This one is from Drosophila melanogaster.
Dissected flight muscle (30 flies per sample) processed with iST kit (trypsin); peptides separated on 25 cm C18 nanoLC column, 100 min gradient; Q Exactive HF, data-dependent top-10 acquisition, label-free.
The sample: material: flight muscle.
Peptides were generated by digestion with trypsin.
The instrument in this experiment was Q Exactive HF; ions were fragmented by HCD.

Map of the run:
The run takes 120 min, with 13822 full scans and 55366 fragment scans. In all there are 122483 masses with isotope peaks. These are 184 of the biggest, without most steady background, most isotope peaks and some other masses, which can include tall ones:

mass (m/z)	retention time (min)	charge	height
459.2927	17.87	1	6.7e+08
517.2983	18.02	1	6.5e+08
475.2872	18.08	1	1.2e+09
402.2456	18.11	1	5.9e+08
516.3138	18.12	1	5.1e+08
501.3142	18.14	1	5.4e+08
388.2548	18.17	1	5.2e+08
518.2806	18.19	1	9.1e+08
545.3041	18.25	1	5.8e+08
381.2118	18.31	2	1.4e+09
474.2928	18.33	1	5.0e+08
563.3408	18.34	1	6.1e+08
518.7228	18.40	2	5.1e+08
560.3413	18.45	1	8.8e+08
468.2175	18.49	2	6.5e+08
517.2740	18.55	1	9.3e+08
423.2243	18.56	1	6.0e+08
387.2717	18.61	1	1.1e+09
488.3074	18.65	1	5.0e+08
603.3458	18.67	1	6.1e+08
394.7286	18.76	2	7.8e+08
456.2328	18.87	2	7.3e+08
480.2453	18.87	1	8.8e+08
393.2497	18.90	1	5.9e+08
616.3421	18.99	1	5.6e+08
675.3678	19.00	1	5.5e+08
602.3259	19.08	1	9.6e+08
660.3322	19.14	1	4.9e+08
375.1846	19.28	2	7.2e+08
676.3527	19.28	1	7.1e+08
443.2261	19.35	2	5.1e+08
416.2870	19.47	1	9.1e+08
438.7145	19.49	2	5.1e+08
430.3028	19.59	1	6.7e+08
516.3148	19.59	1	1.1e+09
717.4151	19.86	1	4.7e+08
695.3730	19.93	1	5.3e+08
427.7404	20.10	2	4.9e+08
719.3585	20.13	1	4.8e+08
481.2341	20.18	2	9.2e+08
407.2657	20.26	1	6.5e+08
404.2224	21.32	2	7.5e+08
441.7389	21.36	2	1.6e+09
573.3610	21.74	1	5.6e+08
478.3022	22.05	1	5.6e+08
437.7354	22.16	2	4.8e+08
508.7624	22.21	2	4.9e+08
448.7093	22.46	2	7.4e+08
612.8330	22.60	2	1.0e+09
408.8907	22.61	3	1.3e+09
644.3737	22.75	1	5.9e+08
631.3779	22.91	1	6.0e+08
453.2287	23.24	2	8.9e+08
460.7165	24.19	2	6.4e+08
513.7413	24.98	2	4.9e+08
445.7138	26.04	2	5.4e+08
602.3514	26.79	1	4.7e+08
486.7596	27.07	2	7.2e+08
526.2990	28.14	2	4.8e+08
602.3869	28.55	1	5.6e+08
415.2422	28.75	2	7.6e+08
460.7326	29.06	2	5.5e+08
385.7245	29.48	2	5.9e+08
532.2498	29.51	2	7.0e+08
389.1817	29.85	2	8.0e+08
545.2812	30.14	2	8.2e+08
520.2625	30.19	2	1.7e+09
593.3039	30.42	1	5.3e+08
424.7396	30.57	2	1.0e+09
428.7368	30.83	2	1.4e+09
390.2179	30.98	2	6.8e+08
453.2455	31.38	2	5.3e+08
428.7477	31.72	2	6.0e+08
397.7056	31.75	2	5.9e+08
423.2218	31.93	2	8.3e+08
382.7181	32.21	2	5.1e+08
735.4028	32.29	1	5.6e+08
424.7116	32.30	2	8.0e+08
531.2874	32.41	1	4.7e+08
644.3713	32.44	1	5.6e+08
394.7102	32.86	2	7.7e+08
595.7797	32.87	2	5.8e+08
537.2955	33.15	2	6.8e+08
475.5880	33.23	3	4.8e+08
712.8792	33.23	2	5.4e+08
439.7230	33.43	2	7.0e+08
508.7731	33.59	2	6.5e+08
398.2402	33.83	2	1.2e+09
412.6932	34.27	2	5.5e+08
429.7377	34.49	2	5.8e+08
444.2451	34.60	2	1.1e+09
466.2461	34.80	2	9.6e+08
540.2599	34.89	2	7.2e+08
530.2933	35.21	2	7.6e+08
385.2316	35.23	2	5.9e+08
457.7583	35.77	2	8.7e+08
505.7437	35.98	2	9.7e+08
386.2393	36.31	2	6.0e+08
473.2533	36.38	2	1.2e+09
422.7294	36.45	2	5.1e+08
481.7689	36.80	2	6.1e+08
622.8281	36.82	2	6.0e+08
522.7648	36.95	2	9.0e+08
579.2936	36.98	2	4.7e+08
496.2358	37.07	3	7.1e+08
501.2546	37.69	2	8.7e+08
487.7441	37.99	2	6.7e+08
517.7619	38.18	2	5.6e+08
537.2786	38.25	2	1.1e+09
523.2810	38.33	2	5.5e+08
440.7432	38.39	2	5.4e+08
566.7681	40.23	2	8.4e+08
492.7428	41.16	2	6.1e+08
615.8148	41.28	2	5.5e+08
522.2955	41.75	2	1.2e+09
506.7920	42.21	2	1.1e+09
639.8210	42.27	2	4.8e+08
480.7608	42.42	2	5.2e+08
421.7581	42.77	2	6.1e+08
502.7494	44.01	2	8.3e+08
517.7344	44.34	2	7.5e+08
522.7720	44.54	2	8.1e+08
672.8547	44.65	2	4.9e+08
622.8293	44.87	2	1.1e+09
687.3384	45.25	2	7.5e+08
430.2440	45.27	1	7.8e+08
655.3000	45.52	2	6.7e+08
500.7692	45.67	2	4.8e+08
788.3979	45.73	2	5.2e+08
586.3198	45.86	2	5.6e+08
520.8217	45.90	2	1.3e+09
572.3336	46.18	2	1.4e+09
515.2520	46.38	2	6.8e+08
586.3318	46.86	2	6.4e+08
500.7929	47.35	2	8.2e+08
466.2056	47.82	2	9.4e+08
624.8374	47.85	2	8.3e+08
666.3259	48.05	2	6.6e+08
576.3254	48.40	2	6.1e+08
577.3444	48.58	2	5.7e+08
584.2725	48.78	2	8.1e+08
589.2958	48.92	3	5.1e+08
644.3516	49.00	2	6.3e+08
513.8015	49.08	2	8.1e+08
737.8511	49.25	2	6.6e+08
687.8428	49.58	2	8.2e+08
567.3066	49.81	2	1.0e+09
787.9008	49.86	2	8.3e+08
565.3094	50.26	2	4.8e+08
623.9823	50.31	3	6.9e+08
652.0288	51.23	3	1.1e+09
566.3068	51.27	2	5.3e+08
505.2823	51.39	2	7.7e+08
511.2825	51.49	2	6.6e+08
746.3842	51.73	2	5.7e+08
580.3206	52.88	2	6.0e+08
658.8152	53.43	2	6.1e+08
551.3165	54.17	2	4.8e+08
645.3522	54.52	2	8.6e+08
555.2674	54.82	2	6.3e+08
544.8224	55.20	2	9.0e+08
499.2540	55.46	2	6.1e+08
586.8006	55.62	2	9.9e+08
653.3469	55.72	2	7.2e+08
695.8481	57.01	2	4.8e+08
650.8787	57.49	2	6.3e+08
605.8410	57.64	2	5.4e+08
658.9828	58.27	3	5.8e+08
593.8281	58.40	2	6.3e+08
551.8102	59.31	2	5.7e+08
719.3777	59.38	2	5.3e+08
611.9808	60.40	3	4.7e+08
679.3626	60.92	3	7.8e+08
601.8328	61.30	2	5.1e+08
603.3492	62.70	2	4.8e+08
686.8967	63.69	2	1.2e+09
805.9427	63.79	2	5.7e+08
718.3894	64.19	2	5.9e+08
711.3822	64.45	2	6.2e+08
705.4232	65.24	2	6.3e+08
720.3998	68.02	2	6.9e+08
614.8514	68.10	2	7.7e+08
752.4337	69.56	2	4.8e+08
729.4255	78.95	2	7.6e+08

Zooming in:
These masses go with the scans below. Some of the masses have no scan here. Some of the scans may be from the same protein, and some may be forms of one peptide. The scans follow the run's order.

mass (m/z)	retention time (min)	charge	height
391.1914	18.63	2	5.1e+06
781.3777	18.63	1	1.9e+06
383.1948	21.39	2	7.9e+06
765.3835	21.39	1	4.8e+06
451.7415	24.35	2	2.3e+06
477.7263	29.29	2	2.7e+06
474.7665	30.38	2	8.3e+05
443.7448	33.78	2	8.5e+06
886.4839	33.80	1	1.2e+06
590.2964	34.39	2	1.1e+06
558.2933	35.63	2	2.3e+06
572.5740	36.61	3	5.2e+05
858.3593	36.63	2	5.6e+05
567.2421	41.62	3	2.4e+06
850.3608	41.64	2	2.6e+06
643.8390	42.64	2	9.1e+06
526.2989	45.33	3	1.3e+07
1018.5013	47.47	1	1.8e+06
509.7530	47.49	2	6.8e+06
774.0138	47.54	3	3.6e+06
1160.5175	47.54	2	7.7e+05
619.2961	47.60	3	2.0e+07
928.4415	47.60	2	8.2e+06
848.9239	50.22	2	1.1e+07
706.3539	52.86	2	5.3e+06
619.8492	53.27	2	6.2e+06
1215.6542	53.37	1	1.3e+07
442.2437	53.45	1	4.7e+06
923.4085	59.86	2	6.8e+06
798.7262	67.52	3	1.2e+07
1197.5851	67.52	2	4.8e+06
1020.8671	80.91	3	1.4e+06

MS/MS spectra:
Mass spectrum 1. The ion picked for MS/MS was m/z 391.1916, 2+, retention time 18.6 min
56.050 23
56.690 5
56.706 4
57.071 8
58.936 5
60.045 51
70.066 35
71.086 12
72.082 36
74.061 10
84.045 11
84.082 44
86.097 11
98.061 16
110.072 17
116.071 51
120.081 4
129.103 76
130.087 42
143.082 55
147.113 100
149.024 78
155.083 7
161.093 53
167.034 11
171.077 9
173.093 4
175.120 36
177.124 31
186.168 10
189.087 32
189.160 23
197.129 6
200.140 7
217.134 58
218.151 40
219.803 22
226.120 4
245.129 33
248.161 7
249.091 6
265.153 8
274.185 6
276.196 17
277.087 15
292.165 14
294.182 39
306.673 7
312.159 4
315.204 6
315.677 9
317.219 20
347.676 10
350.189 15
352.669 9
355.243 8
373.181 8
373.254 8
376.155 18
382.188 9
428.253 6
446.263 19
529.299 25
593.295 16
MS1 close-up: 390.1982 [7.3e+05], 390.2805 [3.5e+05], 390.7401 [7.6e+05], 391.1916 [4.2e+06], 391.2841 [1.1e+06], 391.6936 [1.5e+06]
Likeliest peptide: STM[+15.9949]EVAK (near certain)
Protein: Uncharacterized protein, isoform L (Dmel\CG1674, H9XVM9)
Peak annotations: a1+ at 60.05, V immonium at 72.08, T immonium at 74.06, E-H2O immonium at 84.05, K-NH3 immonium at 84.08, y1-H2O+ at 129.10, y1-NH3+ at 130.09, y1+ at 147.11, a2+ at 161.09, b2-H2O+ at 171.08, b2+ at 189.09, y2-H2O+ at 200.14, y2+ at 218.15, y6-CH4SO++ at 315.68, y3+ at 317.22, y6++ at 347.68, internal M[+15.9949]EV at 376.16, prec-H2O++ at 382.19, y4-H2O+ at 428.25, y4+ at 446.26, y5-CH4SO+ at 529.30, y5+ at 593.30

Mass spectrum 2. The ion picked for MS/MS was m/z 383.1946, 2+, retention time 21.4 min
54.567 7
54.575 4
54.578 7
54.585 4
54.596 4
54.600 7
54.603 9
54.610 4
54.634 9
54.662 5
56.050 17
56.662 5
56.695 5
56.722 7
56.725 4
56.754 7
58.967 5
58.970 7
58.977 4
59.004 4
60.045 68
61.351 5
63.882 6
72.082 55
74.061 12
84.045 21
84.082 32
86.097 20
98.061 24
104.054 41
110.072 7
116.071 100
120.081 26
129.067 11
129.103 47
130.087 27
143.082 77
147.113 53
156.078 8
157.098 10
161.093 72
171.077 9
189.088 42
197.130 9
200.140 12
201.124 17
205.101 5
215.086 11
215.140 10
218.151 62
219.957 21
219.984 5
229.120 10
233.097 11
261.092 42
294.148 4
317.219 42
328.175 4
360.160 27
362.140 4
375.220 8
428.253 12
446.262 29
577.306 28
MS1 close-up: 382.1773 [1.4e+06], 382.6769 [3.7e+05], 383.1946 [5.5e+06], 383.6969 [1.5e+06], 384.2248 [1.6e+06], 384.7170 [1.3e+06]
Relative to scan 1, the neutral mass is about 15.99 Da lighter. Shared peaks include scan 1's b2+, y1+, y2+, y3+ and y4+. Moved by the same mass: scan 1's y5+ to 577.31.
Likeliest peptide: STMEVAK (near certain)
Protein: Uncharacterized protein, isoform L (Dmel\CG1674, H9XVM9)
Peak annotations: a1+ at 60.05, V immonium at 72.08, T immonium at 74.06, E-H2O immonium at 84.05, K-NH3 immonium at 84.08, M immonium at 104.05, y1-H2O+ at 129.10, y1-NH3+ at 130.09, y1+ at 147.11, a2+ at 161.09, b2-H2O+ at 171.08, b2+ at 189.09, y2-H2O+ at 200.14, y2-NH3+ at 201.12, internal TM-CO at 205.10, internal TM-H2O at 215.09, y2+ at 218.15, internal EV at 229.12, internal TM at 233.10, internal ME at 261.09, y3+ at 317.22, internal MEV at 360.16, internal TME at 362.14, y4-H2O+ at 428.25, y4+ at 446.26, y5+ at 577.31

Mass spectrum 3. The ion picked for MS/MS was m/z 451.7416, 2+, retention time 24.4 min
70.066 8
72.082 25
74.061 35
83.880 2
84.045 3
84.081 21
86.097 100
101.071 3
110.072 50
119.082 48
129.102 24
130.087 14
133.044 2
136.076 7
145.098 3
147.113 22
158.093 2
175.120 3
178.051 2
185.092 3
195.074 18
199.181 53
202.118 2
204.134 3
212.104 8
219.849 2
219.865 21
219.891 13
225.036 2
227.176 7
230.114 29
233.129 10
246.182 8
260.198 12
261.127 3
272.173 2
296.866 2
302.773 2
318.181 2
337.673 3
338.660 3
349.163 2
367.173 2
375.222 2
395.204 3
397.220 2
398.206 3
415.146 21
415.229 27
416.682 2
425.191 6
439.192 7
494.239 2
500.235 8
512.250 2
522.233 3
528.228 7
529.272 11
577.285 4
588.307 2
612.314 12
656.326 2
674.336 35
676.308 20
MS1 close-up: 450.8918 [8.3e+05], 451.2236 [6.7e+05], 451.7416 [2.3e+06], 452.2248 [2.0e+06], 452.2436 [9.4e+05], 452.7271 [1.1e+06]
Likeliest peptide: LIM[+15.9949]NPNGK (near certain)
Protein: Uncharacterized protein, isoform L (Dmel\CG1674, H9XVM9)
Peak annotations: P immonium at 70.07, K-NH3 immonium at 84.08, L/I immonium at 86.10, y1-H2O+ at 129.10, y1-NH3+ at 130.09, y1+ at 147.11, a2+ at 199.18, y2+ at 204.13, b2+ at 227.18, y3+ at 318.18, y6++ at 338.66, y7++ at 395.20, y4-H2O+ at 397.22, y4-NH3+ at 398.21, y4+ at 415.23, y5-NH3+ at 512.25, y5+ at 529.27, y6-CH4SO+ at 612.31, y6+ at 676.31

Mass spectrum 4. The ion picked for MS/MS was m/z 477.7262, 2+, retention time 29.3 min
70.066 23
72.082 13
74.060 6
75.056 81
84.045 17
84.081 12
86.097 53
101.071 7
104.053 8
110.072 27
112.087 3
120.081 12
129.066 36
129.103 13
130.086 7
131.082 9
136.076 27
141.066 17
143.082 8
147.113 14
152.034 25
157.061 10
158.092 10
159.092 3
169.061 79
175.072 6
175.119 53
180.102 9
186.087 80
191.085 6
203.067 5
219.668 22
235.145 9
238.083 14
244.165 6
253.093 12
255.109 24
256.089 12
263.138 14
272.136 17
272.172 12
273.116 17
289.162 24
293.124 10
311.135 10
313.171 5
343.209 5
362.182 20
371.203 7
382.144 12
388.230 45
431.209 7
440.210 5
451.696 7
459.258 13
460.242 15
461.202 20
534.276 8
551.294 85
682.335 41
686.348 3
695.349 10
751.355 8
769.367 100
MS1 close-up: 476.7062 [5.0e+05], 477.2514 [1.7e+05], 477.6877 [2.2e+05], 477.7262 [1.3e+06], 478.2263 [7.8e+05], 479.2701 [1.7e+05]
Likeliest peptide: GQSMYVNR (near certain)
Protein: Uncharacterized protein, isoform L (Dmel\CG1674, H9XVM9)
Peak annotations: V immonium at 72.08, Q-NH3 immonium at 84.05, Q immonium at 101.07, M immonium at 104.05, R-NH3 immonium at 112.09, Y immonium at 136.08, a2+ at 158.09, b2-NH3+ at 169.06, y1+ at 175.12, b2+ at 186.09, internal YV-CO at 235.15, b3-H2O+ at 255.11, b3-NH3+ at 256.09, internal YV at 263.14, y2-NH3+ at 272.14, y2+ at 289.16, y3-NH3+ at 371.20, internal SMY at 382.14, y3+ at 388.23, y7-H2O++ at 440.21, y4+ at 551.29, y5+ at 682.34, y6-H2O+ at 751.36, y6+ at 769.37

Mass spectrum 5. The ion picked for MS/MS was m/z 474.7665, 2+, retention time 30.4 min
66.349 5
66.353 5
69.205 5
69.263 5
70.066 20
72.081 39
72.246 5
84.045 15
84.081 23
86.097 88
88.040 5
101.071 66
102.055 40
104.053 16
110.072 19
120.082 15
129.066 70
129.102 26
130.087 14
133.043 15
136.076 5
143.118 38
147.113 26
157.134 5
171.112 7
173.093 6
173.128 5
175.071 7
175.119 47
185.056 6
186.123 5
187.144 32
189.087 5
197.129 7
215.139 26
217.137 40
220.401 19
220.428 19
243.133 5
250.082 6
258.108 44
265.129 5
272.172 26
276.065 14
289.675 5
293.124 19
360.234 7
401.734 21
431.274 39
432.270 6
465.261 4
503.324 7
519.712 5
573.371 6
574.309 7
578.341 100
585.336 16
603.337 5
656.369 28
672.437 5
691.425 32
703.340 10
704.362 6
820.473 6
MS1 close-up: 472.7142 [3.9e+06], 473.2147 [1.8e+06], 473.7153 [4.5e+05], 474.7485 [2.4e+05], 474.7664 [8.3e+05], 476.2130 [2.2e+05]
Likeliest peptide: GAELFAK[+57.0215]R (very likely)
Protein: Uncharacterized protein, isoform L (Dmel\CG1674, H9XVM9)
Peak annotations: E-H2O immonium at 84.05, L/I immonium at 86.10, a2+ at 101.07, E immonium at 102.06, F immonium at 120.08, b2+ at 129.07, y1+ at 175.12, internal EL-CO at 215.14, internal EL at 243.13, b3+ at 258.11, y4++ at 289.68, y2+ at 360.23, y6-H2O++ at 401.73, y3+ at 431.27, y4+ at 578.34, y5+ at 691.43, y6+ at 820.47

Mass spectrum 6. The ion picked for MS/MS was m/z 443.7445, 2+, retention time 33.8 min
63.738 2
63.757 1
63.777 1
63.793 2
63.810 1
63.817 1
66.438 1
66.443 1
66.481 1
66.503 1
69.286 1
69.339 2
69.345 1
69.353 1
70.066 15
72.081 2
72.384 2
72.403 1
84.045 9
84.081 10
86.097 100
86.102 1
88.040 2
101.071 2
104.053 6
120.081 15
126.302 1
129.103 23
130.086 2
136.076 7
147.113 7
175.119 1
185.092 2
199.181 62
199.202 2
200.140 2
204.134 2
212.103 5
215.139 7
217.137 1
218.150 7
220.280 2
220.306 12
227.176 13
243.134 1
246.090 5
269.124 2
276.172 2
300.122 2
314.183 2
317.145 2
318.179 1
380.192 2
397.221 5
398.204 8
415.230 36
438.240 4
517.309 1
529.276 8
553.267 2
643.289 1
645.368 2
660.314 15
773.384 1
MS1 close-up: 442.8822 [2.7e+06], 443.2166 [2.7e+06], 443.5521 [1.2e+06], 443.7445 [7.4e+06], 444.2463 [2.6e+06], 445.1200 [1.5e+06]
Compared with scan 3, the neutral mass is about 15.99 Da lighter. Recurring here: scan 3's b2+, y1+, y2+, y3+, y4+ and y5+. Shifted by that mass: that scan's y6+ to 660.31.
Likeliest peptide: LIMNPNGK (near certain)
Protein: Uncharacterized protein, isoform L (Dmel\CG1674, H9XVM9)
Peak annotations: P immonium at 70.07, K-NH3 immonium at 84.08, L/I immonium at 86.10, M immonium at 104.05, y1-H2O+ at 129.10, y1-NH3+ at 130.09, y1+ at 147.11, a2+ at 199.18, y2+ at 204.13, internal NP at 212.10, b2+ at 227.18, internal MN at 246.09, internal PNG at 269.12, y3+ at 318.18, y4-H2O+ at 397.22, y4-NH3+ at 398.20, y4+ at 415.23, y5+ at 529.28, y6-NH3+ at 643.29, y6+ at 660.31

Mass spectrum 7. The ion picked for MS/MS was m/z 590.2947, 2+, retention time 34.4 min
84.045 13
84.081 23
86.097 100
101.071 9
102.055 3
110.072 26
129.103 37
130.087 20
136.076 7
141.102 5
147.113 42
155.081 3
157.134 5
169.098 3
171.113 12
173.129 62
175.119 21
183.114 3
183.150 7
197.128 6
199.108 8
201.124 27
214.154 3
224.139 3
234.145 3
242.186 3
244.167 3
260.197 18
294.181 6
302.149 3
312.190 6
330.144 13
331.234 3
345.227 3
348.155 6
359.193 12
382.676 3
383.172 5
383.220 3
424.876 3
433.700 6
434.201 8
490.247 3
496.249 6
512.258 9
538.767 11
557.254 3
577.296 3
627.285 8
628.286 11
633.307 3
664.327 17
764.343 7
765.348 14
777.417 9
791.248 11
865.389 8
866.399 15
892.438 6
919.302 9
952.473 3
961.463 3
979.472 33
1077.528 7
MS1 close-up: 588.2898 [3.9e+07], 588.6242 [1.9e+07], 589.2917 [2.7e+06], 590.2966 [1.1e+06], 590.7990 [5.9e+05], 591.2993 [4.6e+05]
Likeliest peptide: SLSDISNQTSK (near certain)
Protein: Uncharacterized protein, isoform L (Dmel\CG1674, H9XVM9)
Peak annotations: Q-NH3 immonium at 84.05, K-NH3 immonium at 84.08, L/I immonium at 86.10, Q immonium at 101.07, y1-H2O+ at 129.10, y1-NH3+ at 130.09, y1+ at 147.11, a2+ at 173.13, b2-H2O+ at 183.11, b2+ at 201.12, y2+ at 234.15, internal SNQ at 330.14, y5+ at 577.30, y6+ at 664.33, y7+ at 777.42, y8+ at 892.44, y9-H2O+ at 961.46, y9+ at 979.47

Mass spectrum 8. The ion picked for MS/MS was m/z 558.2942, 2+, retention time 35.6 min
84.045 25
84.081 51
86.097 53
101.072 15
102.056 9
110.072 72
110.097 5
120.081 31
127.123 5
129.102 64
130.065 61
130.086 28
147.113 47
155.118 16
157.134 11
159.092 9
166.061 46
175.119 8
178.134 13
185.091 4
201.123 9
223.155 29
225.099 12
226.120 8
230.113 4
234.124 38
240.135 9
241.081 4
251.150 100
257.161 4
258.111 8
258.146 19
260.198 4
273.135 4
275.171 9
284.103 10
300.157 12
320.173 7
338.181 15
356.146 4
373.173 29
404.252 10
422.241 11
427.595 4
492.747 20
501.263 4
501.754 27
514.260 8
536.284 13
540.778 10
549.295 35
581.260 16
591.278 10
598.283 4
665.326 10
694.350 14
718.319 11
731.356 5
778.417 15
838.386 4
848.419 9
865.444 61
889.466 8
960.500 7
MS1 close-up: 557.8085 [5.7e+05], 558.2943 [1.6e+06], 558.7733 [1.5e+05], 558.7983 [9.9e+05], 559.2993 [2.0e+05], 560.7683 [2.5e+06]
Likeliest peptide: LHSLENFQK (near certain)
Protein: Uncharacterized protein, isoform L (Dmel\CG1674, H9XVM9)
Peak annotations: E-H2O immonium at 84.05, K-NH3 immonium at 84.08, L/I immonium at 86.10, Q immonium at 101.07, E immonium at 102.06, H immonium at 110.07, F immonium at 120.08, y1-H2O+ at 129.10, y1-NH3+ at 130.09, y1+ at 147.11, internal SL at 201.12, a2+ at 223.16, internal HS at 225.10, b2+ at 251.15, y2-H2O+ at 257.16, y2-NH3+ at 258.15, y2+ at 275.17, b3-H2O+ at 320.17, b3+ at 338.18, y3+ at 422.24, y8-H2O++ at 492.75, y8++ at 501.75, y4+ at 536.28, prec-H2O++ at 549.30, y5+ at 665.33, b6+ at 694.35, y6+ at 778.42, y7-NH3+ at 848.42, y7+ at 865.44

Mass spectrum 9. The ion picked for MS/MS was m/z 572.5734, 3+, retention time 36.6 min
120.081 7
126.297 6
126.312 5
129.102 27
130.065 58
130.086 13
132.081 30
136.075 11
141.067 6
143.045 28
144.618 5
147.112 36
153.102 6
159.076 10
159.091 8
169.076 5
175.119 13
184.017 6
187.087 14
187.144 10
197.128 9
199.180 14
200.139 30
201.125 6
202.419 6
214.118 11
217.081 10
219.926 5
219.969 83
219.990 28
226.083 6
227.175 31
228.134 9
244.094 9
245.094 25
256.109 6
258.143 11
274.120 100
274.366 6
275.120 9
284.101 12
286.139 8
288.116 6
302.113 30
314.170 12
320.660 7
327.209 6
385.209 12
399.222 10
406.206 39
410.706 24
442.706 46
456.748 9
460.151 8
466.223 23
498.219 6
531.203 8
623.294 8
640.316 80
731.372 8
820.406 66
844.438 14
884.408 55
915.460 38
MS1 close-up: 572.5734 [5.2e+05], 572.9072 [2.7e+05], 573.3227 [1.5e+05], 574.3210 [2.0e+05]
Likeliest peptide: DWTDANEPM[+15.9949]PHGSSR (very likely)
Protein: Uncharacterized protein, isoform L (Dmel\CG1674, H9XVM9)
Peak annotations: W immonium at 159.09, y1+ at 175.12, a2+ at 274.12, b2-H2O+ at 284.10, internal TDA at 288.12, b2+ at 302.11, y6++ at 320.66, y4+ at 406.21, y8-CH4SO++ at 410.71, y8++ at 442.71, y9-H2O++ at 498.22, y6-NH3+ at 623.29, y6+ at 640.32, y8-CH4SO+ at 820.41, y8+ at 884.41

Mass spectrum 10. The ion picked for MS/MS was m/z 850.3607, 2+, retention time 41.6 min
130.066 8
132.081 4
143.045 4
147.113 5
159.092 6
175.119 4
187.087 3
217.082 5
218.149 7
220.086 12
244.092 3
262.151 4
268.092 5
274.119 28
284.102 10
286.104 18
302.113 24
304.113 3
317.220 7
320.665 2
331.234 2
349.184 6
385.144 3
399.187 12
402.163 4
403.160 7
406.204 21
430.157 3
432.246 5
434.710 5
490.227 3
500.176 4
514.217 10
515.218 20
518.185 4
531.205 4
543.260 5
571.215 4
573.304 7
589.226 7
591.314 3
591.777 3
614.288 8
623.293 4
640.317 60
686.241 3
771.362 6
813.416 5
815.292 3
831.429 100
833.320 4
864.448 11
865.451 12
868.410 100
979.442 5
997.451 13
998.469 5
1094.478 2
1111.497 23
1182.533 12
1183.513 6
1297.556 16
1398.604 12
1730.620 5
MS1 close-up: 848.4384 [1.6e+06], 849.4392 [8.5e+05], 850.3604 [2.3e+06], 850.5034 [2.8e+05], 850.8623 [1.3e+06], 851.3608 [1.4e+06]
Compared with scan 9, the neutral mass is about 15.99 Da lighter. The peaks in common include that scan's b2+, y1+, y4+ and y6+. Shifted by that mass, divided by the ion's charge: that scan's y8+ to 868.41, y8++ to 434.71.
Likeliest peptide: DWTDANEPMPHGSSR (near certain)
Protein: Uncharacterized protein, isoform L (Dmel\CG1674, H9XVM9)
Peak annotations: W immonium at 159.09, y1+ at 175.12, internal TD at 217.08, internal NE at 244.09, y2+ at 262.15, a2+ at 274.12, b2-H2O+ at 284.10, b2+ at 302.11, y3+ at 349.18, internal TDAN at 402.16, b3+ at 403.16, y4+ at 406.20, internal DANE at 430.16, y8++ at 434.71, y9-H2O++ at 490.23, b4-H2O+ at 500.18, b4+ at 518.19, y5+ at 543.26, b5-H2O+ at 571.22, b5+ at 589.23, y11++ at 591.78, y6-NH3+ at 623.29, y6+ at 640.32, b6-NH3+ at 686.24, y7+ at 771.36, b7-NH3+ at 815.29, y8+ at 868.41, y9-H2O+ at 979.44, y9+ at 997.45, y10-NH3+ at 1094.48, y10+ at 1111.50, y11+ at 1182.53, y12+ at 1297.56, y13+ at 1398.60

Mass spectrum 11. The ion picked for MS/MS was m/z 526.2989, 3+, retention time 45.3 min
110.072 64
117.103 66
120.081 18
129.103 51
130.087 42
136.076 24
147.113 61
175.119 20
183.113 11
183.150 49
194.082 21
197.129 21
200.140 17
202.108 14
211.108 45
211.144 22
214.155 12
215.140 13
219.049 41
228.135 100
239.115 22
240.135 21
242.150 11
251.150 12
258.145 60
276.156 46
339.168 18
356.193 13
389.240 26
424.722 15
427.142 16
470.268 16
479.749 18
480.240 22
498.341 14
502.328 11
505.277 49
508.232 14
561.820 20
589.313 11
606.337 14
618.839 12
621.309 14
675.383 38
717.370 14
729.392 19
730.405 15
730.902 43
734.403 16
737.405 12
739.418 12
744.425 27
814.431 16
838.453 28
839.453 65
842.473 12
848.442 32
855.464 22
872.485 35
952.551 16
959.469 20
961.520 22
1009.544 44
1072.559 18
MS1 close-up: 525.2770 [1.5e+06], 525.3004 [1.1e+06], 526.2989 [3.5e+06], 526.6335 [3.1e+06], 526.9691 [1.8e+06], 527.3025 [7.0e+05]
Likeliest peptide: VQLNIHQNQLIEK (near certain)
Protein: Uncharacterized protein, isoform L (Dmel\CG1674, H9XVM9)
Peak annotations: H immonium at 110.07, y1-H2O+ at 129.10, y1-NH3+ at 130.09, y1+ at 147.11, a2+ at 200.14, b2-NH3+ at 211.11, internal QL-CO at 214.16, b2+ at 228.14, internal QL at 242.15, internal IH at 251.15, y2-H2O+ at 258.15, y2+ at 276.16, internal QLN at 356.19, y3+ at 389.24, y4+ at 502.33, y8++ at 505.28, y9++ at 561.82, y10++ at 618.84, y11++ at 675.38, y12-H2O++ at 730.41, y12-NH3++ at 730.90, y12++ at 739.42, y6+ at 744.43, y7-NH3+ at 855.46, y7+ at 872.49, y8+ at 1009.54

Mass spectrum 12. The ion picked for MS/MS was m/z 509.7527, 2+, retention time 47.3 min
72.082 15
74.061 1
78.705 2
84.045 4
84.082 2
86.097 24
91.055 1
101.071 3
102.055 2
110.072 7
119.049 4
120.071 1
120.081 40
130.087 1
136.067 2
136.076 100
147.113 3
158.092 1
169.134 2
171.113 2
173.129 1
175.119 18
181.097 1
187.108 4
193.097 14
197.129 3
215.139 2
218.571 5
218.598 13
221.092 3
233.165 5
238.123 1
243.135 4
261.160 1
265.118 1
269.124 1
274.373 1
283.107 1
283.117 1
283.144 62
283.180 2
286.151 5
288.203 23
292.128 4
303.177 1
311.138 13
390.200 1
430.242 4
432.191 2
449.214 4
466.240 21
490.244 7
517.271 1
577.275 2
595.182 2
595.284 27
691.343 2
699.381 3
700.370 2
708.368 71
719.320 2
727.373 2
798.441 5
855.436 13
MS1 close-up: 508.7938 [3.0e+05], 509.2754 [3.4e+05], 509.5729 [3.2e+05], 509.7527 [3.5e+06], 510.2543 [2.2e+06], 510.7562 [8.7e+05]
Likeliest peptide: YFLEYQR (near certain)
Protein: Uncharacterized protein, isoform L (Dmel\CG1674, H9XVM9)
Peak annotations: E-H2O immonium at 84.05, L/I immonium at 86.10, Q immonium at 101.07, E immonium at 102.06, F immonium at 120.08, Y immonium at 136.08, y1-NH3+ at 158.09, y1+ at 175.12, internal LE-CO at 215.14, internal FL-CO at 233.17, internal LE at 243.14, internal FL at 261.16, a2+ at 283.14, y2-NH3+ at 286.15, internal YQ at 292.13, y2+ at 303.18, b2+ at 311.14, internal FLE at 390.20, y3-NH3+ at 449.21, y3+ at 466.24, y4-H2O+ at 577.28, y4+ at 595.28, y5-NH3+ at 691.34, y5+ at 708.37, y6+ at 855.44

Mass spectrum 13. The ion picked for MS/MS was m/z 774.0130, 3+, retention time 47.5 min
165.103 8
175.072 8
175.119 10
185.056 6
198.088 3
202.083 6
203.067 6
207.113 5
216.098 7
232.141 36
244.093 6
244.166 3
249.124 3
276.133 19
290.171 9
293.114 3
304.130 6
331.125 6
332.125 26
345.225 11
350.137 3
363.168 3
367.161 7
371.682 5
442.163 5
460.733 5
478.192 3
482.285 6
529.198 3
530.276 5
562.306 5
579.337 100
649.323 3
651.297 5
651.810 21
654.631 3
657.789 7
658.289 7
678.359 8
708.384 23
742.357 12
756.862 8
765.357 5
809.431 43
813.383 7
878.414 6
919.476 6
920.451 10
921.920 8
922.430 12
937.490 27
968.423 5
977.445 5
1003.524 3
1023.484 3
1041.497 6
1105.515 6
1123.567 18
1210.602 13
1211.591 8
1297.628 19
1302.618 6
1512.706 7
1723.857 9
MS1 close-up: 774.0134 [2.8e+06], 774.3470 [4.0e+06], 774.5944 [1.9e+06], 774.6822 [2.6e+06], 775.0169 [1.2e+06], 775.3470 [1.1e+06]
Likeliest peptide: DSFQSNESQSSWQTEPHIGR (near certain)
Protein: Uncharacterized protein, isoform L (Dmel\CG1674, H9XVM9)
Peak annotations: a2+ at 175.07, y1+ at 175.12, b2-H2O+ at 185.06, internal QS-H2O at 198.09, internal SN at 202.08, b2+ at 203.07, internal QS at 216.10, y2+ at 232.14, internal NE at 244.09, internal FQ at 276.13, y5++ at 290.17, internal SNE at 331.13, b3-H2O+ at 332.13, y3+ at 345.23, b3+ at 350.14, internal SFQ at 363.17, y8-NH3++ at 460.73, b4+ at 478.19, y4+ at 482.29, y5-NH3+ at 562.31, y5+ at 579.34, y11++ at 649.32, y6+ at 708.38, y13++ at 756.86, y7+ at 809.43, y15++ at 878.41, y8-H2O+ at 919.48, y8-NH3+ at 920.45, y16++ at 921.92, y8+ at 937.49, y17-NH3++ at 977.45, y9+ at 1123.57, y10+ at 1210.60, y11+ at 1297.63, y13+ at 1512.71

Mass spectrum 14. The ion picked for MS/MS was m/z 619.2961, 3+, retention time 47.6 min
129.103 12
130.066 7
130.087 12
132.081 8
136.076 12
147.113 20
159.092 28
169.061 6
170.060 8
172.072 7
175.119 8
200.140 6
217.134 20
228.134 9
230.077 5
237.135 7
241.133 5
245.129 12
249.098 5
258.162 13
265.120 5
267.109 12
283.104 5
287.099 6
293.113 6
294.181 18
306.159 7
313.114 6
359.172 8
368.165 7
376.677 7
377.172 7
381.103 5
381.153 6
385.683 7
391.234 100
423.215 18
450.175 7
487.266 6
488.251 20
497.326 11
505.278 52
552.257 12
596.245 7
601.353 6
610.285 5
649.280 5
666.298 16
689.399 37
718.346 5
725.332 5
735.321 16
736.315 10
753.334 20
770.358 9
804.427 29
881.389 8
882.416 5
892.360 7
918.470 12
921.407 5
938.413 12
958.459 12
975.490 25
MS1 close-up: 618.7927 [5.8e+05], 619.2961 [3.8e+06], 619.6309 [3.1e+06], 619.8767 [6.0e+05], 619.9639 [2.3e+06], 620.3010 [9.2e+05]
Likeliest peptide: WVHEGGSQGNDAINPFK (near certain)
Protein: Uncharacterized protein, isoform L (Dmel\CG1674, H9XVM9)
Peak annotations: y1-H2O+ at 129.10, y1-NH3+ at 130.09, y1+ at 147.11, W immonium at 159.09, internal GN at 172.07, internal IN-CO at 200.14, internal PF-CO at 217.13, internal IN at 228.13, internal ND at 230.08, internal VH at 237.14, internal PF at 245.13, internal HE-H2O at 249.10, a2+ at 258.16, internal HE at 267.11, internal GND at 287.10, y2+ at 294.18, internal NPF at 359.17, b7-H2O++ at 368.17, b7++ at 377.17, internal HEGG at 381.15, y3+ at 391.23, b3+ at 423.22, y4-H2O+ at 487.27, y9++ at 488.25, y4+ at 505.28, b4+ at 552.26, b6+ at 666.30, y6+ at 689.40, a7+ at 725.33, b7-H2O+ at 735.32, b7+ at 753.33, y7+ at 804.43, b8+ at 881.39, y8+ at 918.47, b9+ at 938.41, y9-NH3+ at 958.46, y9+ at 975.49

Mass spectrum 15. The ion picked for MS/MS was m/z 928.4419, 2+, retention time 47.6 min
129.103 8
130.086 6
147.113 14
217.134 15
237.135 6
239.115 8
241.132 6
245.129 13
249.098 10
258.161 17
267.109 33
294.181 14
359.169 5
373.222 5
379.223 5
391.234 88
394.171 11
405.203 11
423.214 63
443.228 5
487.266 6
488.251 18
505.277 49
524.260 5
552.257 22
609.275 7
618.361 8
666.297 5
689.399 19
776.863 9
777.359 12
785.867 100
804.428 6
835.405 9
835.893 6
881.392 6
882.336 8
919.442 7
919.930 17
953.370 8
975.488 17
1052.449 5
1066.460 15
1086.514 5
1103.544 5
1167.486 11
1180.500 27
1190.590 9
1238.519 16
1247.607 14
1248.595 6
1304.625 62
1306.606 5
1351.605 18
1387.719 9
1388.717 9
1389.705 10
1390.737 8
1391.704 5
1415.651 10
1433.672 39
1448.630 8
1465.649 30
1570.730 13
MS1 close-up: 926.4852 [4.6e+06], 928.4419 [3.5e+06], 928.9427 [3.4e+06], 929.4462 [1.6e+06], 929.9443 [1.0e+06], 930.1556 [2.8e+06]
The same neutral mass as scan 14, at another charge and at about the same time. Shared peaks include scan 14's y1+, y2+, y3+, y4+, y6+, y7+, y9+ and y9++.
Likeliest peptide: WVHEGGSQGNDAINPFK (near certain)
Protein: Uncharacterized protein, isoform L (Dmel\CG1674, H9XVM9)
Peak annotations: y1-H2O+ at 129.10, y1-NH3+ at 130.09, y1+ at 147.11, internal PF-CO at 217.13, internal VH at 237.14, internal HE-CO at 239.12, internal PF at 245.13, internal HE-H2O at 249.10, a2+ at 258.16, internal HE at 267.11, y2+ at 294.18, internal NPF at 359.17, y3-H2O+ at 373.22, y3+ at 391.23, b3-H2O+ at 405.20, b3+ at 423.21, y4-H2O+ at 487.27, y9++ at 488.25, y4+ at 505.28, a4+ at 524.26, b4+ at 552.26, b5+ at 609.28, y5+ at 618.36, b6+ at 666.30, y6+ at 689.40, y15-H2O++ at 776.86, y15-NH3++ at 777.36, y15++ at 785.87, y7+ at 804.43, y16++ at 835.41, b8+ at 881.39, prec-H2O++ at 919.44, prec-NH3++ at 919.93, y9+ at 975.49, b10+ at 1052.45, y10-NH3+ at 1086.51, y10+ at 1103.54, b11+ at 1167.49, y11+ at 1190.59, b12+ at 1238.52, y12+ at 1247.61, y13+ at 1304.63, b13+ at 1351.61, y14-H2O+ at 1415.65, y14+ at 1433.67, b14-NH3+ at 1448.63, b14+ at 1465.65, y15+ at 1570.73

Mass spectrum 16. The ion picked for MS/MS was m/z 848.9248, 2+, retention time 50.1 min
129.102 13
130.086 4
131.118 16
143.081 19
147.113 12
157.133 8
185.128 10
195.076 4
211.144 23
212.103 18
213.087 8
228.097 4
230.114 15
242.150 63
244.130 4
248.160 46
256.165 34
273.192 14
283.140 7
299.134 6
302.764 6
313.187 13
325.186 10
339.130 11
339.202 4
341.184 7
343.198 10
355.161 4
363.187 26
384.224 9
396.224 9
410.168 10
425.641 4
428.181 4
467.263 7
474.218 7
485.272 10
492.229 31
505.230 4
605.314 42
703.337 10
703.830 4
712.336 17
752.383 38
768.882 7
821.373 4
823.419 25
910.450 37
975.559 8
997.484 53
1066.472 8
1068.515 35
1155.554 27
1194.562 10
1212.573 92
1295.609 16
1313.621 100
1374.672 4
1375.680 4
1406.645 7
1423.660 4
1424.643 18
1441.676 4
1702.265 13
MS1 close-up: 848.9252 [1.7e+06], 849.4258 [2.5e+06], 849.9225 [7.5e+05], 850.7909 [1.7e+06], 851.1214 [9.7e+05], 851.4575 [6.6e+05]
Likeliest peptide: AALQTGSASSAFLEDTK (near certain)
Protein: Uncharacterized protein, isoform L (Dmel\CG1674, H9XVM9)
Peak annotations: y1-H2O+ at 129.10, y1-NH3+ at 130.09, b2+ at 143.08, y1+ at 147.11, internal AL-CO at 157.13, internal AL at 185.13, internal QT-H2O at 212.10, internal QT at 230.11, internal LQ at 242.15, y2+ at 248.16, b3+ at 256.17, internal ALQ at 313.19, internal LQT-H2O at 325.19, internal LQT at 343.20, y3+ at 363.19, b4+ at 384.22, b5-H2O+ at 467.26, y4-H2O+ at 474.22, b5+ at 485.27, y4+ at 492.23, internal FLED at 505.23, y5+ at 605.31, y14-H2O++ at 712.34, y6+ at 752.38, y15-H2O++ at 768.88, y7+ at 823.42, y8+ at 910.45, y9+ at 997.48, y10+ at 1068.52, y11+ at 1155.55, y12-H2O+ at 1194.56, y12+ at 1212.57, y13-H2O+ at 1295.61, y13+ at 1313.62, y14-H2O+ at 1423.66, y14-NH3+ at 1424.64, y14+ at 1441.68

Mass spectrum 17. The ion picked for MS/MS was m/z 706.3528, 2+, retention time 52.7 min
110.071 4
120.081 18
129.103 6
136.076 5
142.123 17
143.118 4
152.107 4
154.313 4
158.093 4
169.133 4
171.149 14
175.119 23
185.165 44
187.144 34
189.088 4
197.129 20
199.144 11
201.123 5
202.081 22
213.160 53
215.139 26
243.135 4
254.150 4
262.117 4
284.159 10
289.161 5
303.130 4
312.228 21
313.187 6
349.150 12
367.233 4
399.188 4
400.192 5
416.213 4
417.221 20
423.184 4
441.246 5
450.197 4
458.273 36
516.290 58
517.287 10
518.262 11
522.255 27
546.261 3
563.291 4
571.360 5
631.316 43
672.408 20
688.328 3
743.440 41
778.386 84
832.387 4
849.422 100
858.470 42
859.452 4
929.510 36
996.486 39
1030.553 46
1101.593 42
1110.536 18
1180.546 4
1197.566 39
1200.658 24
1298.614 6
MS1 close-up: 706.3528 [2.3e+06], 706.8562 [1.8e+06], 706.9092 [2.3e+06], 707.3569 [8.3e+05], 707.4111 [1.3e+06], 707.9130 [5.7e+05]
Likeliest peptide: LTSNFAFDVQNR (near certain)
Protein: Uncharacterized protein, isoform L (Dmel\CG1674, H9XVM9)
Peak annotations: F immonium at 120.08, y1-NH3+ at 158.09, y1+ at 175.12, a2+ at 187.14, internal TS at 189.09, b2-H2O+ at 197.13, internal SN at 202.08, b2+ at 215.14, internal NF at 262.12, b3-H2O+ at 284.16, y2+ at 289.16, internal TSN at 303.13, internal SNF at 349.15, b4-NH3+ at 399.19, y3-NH3+ at 400.19, b4+ at 416.21, y3+ at 417.22, internal TSNF at 450.20, y4+ at 516.29, b5-NH3+ at 546.26, y5+ at 631.32, y6+ at 778.39, y7+ at 849.42, y8+ at 996.49, y9+ at 1110.54, y10-NH3+ at 1180.55, y10+ at 1197.57, y11+ at 1298.61
Probable co-eluting peptide: LVVATADATLPVSR, charge 2, m/z 706.91; its peaks: b2+ at 213.16, b3+ at 312.23, y4+ at 458.27, y5+ at 571.36, y6+ at 672.41, y7+ at 743.44, y8+ at 858.47, y9+ at 929.51, y10+ at 1030.55, y11+ at 1101.59, y12+ at 1200.66

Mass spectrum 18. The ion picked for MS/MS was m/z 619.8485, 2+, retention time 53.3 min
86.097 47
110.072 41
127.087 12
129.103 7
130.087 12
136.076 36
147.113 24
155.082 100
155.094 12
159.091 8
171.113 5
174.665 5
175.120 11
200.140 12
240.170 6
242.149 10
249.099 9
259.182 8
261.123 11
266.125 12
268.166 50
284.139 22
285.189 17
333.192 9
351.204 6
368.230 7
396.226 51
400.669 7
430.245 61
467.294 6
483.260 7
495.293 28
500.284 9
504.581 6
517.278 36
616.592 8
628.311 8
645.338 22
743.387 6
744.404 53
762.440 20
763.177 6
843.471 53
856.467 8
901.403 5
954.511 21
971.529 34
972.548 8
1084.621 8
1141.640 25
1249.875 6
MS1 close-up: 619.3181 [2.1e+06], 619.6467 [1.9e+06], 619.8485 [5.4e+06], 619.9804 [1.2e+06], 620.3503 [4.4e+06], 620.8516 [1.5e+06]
Likeliest peptide: PGLQVVQSPWK (near certain)
Protein: Uncharacterized protein, isoform L (Dmel\CG1674, H9XVM9)
Peak annotations: L/I immonium at 86.10, a2+ at 127.09, y1-H2O+ at 129.10, y1-NH3+ at 130.09, y1+ at 147.11, b2+ at 155.08, W immonium at 159.09, internal GL at 171.11, a3+ at 240.17, internal LQ at 242.15, b3+ at 268.17, internal PW at 284.14, y2+ at 333.19, a4+ at 368.23, b4+ at 396.23, y3+ at 430.25, b5+ at 495.29, y4+ at 517.28, y5-NH3+ at 628.31, y5+ at 645.34, y6+ at 744.40, y7+ at 843.47, y8-NH3+ at 954.51, y8+ at 971.53, y9+ at 1084.62, y10+ at 1141.64

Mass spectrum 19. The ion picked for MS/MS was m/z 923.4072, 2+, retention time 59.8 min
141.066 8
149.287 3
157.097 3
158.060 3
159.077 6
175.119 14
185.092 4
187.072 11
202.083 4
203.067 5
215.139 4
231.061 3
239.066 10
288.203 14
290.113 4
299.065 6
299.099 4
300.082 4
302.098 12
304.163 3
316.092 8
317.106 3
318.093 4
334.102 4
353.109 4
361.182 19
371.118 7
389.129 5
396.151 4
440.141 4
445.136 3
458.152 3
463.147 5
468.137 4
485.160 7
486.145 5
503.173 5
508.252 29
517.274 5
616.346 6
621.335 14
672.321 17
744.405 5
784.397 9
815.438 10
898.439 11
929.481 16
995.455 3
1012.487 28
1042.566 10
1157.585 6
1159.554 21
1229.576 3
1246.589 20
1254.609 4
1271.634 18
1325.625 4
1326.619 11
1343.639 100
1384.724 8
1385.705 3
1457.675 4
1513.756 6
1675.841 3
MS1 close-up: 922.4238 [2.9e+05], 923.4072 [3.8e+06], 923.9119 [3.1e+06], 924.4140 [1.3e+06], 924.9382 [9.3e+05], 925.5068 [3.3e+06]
Likeliest peptide: ADDSNPSFNNYIFGER (near certain)
Protein: Uncharacterized protein, isoform L (Dmel\CG1674, H9XVM9)
Peak annotations: internal PS-CO at 157.10, a2+ at 159.08, y1+ at 175.12, internal PS at 185.09, b2+ at 187.07, internal SN at 202.08, internal DS at 203.07, internal DD at 231.06, internal DDS-H2O at 300.08, b3+ at 302.10, y2+ at 304.16, internal DDS at 318.09, y3+ at 361.18, b4-H2O+ at 371.12, b4+ at 389.13, b5-H2O+ at 485.16, b5-NH3+ at 486.15, b5+ at 503.17, y4+ at 508.25, y5+ at 621.34, y11++ at 672.32, y6+ at 784.40, y7+ at 898.44, y8-NH3+ at 995.46, y8+ at 1012.49, y9+ at 1159.55, y10+ at 1246.59, y11-H2O+ at 1325.63, y11-NH3+ at 1326.62, y11+ at 1343.64, y12+ at 1457.68

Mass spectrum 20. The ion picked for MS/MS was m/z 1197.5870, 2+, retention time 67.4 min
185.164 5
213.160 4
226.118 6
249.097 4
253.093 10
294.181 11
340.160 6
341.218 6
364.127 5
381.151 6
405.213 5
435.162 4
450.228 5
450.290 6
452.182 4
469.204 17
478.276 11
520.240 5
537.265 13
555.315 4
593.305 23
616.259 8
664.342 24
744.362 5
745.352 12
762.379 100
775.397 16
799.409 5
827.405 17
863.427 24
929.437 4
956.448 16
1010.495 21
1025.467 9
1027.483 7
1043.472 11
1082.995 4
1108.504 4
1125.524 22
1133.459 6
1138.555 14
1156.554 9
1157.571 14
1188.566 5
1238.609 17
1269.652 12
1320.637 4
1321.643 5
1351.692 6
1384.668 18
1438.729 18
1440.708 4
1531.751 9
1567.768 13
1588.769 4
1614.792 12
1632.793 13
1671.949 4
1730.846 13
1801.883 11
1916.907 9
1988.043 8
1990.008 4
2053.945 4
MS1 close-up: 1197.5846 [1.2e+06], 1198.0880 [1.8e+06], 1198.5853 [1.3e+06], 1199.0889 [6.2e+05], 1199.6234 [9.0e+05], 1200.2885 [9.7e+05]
Likeliest peptide: VLQHDAYESLLDFTPQNEFK (near certain)
Protein: Uncharacterized protein, isoform L (Dmel\CG1674, H9XVM9)
Peak annotations: a2+ at 185.16, b2+ at 213.16, internal PQ at 226.12, internal HD at 253.09, y2+ at 294.18, internal PQN at 340.16, b3+ at 341.22, internal QHD at 381.15, y3-H2O+ at 405.21, internal PQNE at 469.20, b4+ at 478.28, y4-NH3+ at 520.24, y4+ at 537.27, b5+ at 593.31, b6+ at 664.34, y6-H2O+ at 744.36, y6-NH3+ at 745.35, y6+ at 762.38, a7+ at 799.41, b7+ at 827.41, y7+ at 863.43, b8+ at 956.45, y8+ at 1010.50, b9-H2O+ at 1025.47, y17++ at 1027.48, b9+ at 1043.47, y18-NH3++ at 1083.00, y9-NH3+ at 1108.50, y9+ at 1125.52, b10-H2O+ at 1138.56, b10+ at 1156.55, prec-H2O++ at 1188.57, y10+ at 1238.61, b11+ at 1269.65, y11+ at 1351.69, b12+ at 1384.67, y12+ at 1438.73, b13+ at 1531.75, y13+ at 1567.77, b14-H2O+ at 1614.79, b14+ at 1632.79, y14+ at 1730.85, y15+ at 1801.88, y16+ at 1916.91, y17+ at 2053.95

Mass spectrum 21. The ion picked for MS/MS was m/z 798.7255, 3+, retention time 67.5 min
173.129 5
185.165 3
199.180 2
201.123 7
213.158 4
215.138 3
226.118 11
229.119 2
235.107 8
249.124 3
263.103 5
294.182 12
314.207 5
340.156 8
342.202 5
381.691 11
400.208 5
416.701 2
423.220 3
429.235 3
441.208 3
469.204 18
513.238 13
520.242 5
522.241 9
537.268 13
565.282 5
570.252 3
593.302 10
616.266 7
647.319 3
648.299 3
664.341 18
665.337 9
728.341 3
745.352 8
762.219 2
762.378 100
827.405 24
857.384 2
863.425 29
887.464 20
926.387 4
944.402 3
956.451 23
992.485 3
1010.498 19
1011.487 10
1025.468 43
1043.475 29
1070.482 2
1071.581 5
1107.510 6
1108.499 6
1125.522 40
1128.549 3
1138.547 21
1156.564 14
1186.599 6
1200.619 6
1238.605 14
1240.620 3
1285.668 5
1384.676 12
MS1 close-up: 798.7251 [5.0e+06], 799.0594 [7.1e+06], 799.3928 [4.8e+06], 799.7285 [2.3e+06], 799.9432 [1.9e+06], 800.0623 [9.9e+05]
The same neutral mass as scan 20, in a different charge state and at about the same time. Recurring here: scan 20's b12+, y2+, y4+, y6+, y7+, y8+, y9+ and y10+.
Likeliest peptide: VLQHDAYESLLDFTPQNEFK (near certain)
Protein: Uncharacterized protein, isoform L (Dmel\CG1674, H9XVM9)
Peak annotations: internal SL-CO at 173.13, a2+ at 185.17, internal SL at 201.12, b2+ at 213.16, internal PQ at 226.12, internal LD at 229.12, internal AY at 235.11, internal FT at 249.12, internal DF at 263.10, y2+ at 294.18, internal SLL at 314.21, internal LLD at 342.20, y6++ at 381.69, y3+ at 423.22, internal SLLD at 429.24, internal TPQN at 441.21, internal PQNE at 469.20, b9-H2O++ at 513.24, y4-NH3+ at 520.24, b9++ at 522.24, y4+ at 537.27, b5+ at 593.30, b6-NH3+ at 647.32, y5-NH3+ at 648.30, b6+ at 664.34, y6-NH3+ at 745.35, y6+ at 762.38, b7+ at 827.41, y7+ at 863.43, b8+ at 956.45, y8-H2O+ at 992.49, y8+ at 1010.50, b9-H2O+ at 1025.47, b9+ at 1043.48, y9-H2O+ at 1107.51, y9-NH3+ at 1108.50, y9+ at 1125.52, b10-H2O+ at 1138.55, b10+ at 1156.56, y10+ at 1238.61, b12+ at 1384.68

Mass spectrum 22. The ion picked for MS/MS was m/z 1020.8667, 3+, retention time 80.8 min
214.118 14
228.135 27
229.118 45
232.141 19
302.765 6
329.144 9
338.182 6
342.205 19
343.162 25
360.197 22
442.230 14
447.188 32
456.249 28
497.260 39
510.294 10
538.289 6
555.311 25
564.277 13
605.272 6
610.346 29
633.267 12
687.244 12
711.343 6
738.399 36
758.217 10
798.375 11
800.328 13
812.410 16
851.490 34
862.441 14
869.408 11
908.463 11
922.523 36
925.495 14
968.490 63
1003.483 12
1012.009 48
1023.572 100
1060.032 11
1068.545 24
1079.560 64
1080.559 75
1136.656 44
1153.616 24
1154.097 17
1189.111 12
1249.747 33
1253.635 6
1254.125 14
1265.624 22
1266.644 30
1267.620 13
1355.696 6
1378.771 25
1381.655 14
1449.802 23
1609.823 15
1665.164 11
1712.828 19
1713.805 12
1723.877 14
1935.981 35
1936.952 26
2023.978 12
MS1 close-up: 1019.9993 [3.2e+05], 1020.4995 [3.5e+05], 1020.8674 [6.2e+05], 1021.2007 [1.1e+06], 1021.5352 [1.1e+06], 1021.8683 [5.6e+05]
Likeliest peptide: DLINVEAGLLSPDNC[+57.0215]AELITALQLHQGR (near certain)
Protein: Uncharacterized protein, isoform L (Dmel\CG1674, H9XVM9)
Peak annotations: internal NV at 214.12, internal IN at 228.14, b2+ at 229.12, y2+ at 232.14, b3+ at 342.21, internal NVE at 343.16, y3+ at 360.20, b4+ at 456.25, y4+ at 497.26, b5-NH3+ at 538.29, b5+ at 555.31, y5+ at 610.35, internal PDNC[+57.0215]AE at 687.24, y6+ at 738.40, b8+ at 812.41, y7+ at 851.49, y15++ at 862.44, b9-NH3+ at 908.46, y8+ at 922.52, b9+ at 925.50, y17++ at 968.49, y18-NH3++ at 1003.48, y18++ at 1012.01, y9+ at 1023.57, y19-NH3++ at 1060.03, y19++ at 1068.55, y10+ at 1136.66, y21++ at 1153.62, y22++ at 1189.11, y11+ at 1249.75, y23++ at 1253.64, y12+ at 1378.77, y13+ at 1449.80, y14+ at 1609.82, y15+ at 1723.88, y17+ at 1935.98
Probable co-eluting peptide: LDVPSFDWPIASFPEYR, charge 2, m/z 1020.00; its peaks: y2+ at 338.18, y4+ at 564.28, y5+ at 711.34, y6+ at 798.38, y9+ at 1079.56, y10+ at 1265.62

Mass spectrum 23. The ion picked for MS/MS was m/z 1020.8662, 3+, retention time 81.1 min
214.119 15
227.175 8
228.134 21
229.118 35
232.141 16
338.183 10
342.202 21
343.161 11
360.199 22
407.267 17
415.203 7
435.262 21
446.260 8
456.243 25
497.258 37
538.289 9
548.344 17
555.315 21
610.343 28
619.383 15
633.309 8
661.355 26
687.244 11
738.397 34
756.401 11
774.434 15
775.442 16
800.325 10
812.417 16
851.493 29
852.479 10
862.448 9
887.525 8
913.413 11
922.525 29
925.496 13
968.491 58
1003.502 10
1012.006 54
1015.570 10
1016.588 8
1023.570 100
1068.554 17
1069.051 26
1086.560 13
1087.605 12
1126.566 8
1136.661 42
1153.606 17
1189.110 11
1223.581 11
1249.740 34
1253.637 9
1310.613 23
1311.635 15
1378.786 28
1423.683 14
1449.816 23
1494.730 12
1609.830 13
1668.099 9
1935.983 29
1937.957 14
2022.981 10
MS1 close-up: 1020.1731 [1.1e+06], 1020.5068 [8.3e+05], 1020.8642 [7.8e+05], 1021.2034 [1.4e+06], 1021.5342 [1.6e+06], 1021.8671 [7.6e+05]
Same precursor as scan 22 and at about the same time. Shared peaks include that scan's y15++, y17+, y17++, y18++, y19++, y21++, y22++ and y23++.
Likeliest peptide: DLINVEAGLLSPDNC[+57.0215]AELITALQLHQGR (near certain)
Protein: Uncharacterized protein, isoform L (Dmel\CG1674, H9XVM9)
Peak annotations: internal NV at 214.12, internal LI at 227.18, internal IN at 228.13, b2+ at 229.12, y2+ at 232.14, b3+ at 342.20, internal NVE at 343.16, y3+ at 360.20, b4+ at 456.24, y4+ at 497.26, b5-NH3+ at 538.29, b5+ at 555.32, y5+ at 610.34, internal PDNC[+57.0215]AE at 687.24, y6+ at 738.40, b8+ at 812.42, y7+ at 851.49, y15++ at 862.45, y8+ at 922.53, b9+ at 925.50, y17++ at 968.49, y18-NH3++ at 1003.50, y18++ at 1012.01, y9+ at 1023.57, y19++ at 1068.55, y19++ isotope at 1069.05, y10+ at 1136.66, y21++ at 1153.61, y22++ at 1189.11, y11+ at 1249.74, y23++ at 1253.64, y12+ at 1378.79, y13+ at 1449.82, y14+ at 1609.83, y17+ at 1935.98, y18+ at 2022.98

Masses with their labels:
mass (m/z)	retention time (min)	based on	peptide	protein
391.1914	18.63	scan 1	STM[+15.9949]EVAK	Uncharacterized protein, isoform L (H9XVM9)
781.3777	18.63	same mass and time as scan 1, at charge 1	STM[+15.9949]EVAK	Uncharacterized protein, isoform L (H9XVM9)
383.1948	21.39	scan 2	STMEVAK	Uncharacterized protein, isoform L (H9XVM9)
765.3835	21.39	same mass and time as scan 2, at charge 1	STMEVAK	Uncharacterized protein, isoform L (H9XVM9)
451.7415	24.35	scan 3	LIM[+15.9949]NPNGK	Uncharacterized protein, isoform L (H9XVM9)
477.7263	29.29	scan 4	GQSMYVNR	Uncharacterized protein, isoform L (H9XVM9)
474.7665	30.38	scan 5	GAELFAK[+57.0215]R	Uncharacterized protein, isoform L (H9XVM9)
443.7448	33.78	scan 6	LIMNPNGK	Uncharacterized protein, isoform L (H9XVM9)
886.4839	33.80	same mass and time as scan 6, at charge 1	LIMNPNGK	Uncharacterized protein, isoform L (H9XVM9)
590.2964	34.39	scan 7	SLSDISNQTSK	Uncharacterized protein, isoform L (H9XVM9)
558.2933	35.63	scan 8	LHSLENFQK	Uncharacterized protein, isoform L (H9XVM9)
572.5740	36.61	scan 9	DWTDANEPM[+15.9949]PHGSSR	Uncharacterized protein, isoform L (H9XVM9)
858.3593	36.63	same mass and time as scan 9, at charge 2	DWTDANEPM[+15.9949]PHGSSR	Uncharacterized protein, isoform L (H9XVM9)
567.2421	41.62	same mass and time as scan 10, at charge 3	DWTDANEPMPHGSSR	Uncharacterized protein, isoform L (H9XVM9)
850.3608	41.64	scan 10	DWTDANEPMPHGSSR	Uncharacterized protein, isoform L (H9XVM9)
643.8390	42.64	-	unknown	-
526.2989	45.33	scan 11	VQLNIHQNQLIEK	Uncharacterized protein, isoform L (H9XVM9)
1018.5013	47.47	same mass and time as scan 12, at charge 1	YFLEYQR	Uncharacterized protein, isoform L (H9XVM9)
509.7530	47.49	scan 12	YFLEYQR	Uncharacterized protein, isoform L (H9XVM9)
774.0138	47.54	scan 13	DSFQSNESQSSWQTEPHIGR	Uncharacterized protein, isoform L (H9XVM9)
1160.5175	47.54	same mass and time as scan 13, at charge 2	DSFQSNESQSSWQTEPHIGR	Uncharacterized protein, isoform L (H9XVM9)
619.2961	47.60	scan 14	WVHEGGSQGNDAINPFK	Uncharacterized protein, isoform L (H9XVM9)
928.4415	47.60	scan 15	WVHEGGSQGNDAINPFK	Uncharacterized protein, isoform L (H9XVM9)
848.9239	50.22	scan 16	AALQTGSASSAFLEDTK	Uncharacterized protein, isoform L (H9XVM9)
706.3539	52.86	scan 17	LTSNFAFDVQNR	Uncharacterized protein, isoform L (H9XVM9)
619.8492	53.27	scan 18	PGLQVVQSPWK	Uncharacterized protein, isoform L (H9XVM9)
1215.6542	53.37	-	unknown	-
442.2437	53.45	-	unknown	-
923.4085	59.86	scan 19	ADDSNPSFNNYIFGER	Uncharacterized protein, isoform L (H9XVM9)
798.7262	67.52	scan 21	VLQHDAYESLLDFTPQNEFK	Uncharacterized protein, isoform L (H9XVM9)
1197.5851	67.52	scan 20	VLQHDAYESLLDFTPQNEFK	Uncharacterized protein, isoform L (H9XVM9)
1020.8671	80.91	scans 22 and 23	DLINVEAGLLSPDNC[+57.0215]AELITALQLHQGR	Uncharacterized protein, isoform L (H9XVM9)

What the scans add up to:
- Scans 1, 2, 3, 4, 5, 6, 7, 8, 9, 10, 11, 12, 13, 14, 15, 16, 17, 18, 19, 20, 21, 22 and 23: 17 peptides of Uncharacterized protein, isoform L (Dmel\CG1674, H9XVM9). These scans cover residues 290-308, 315-331, 338-344, 352-359, 368-403, 454-466, 470-497, 516-530, 573-636 and 650-669 of its 905 residues.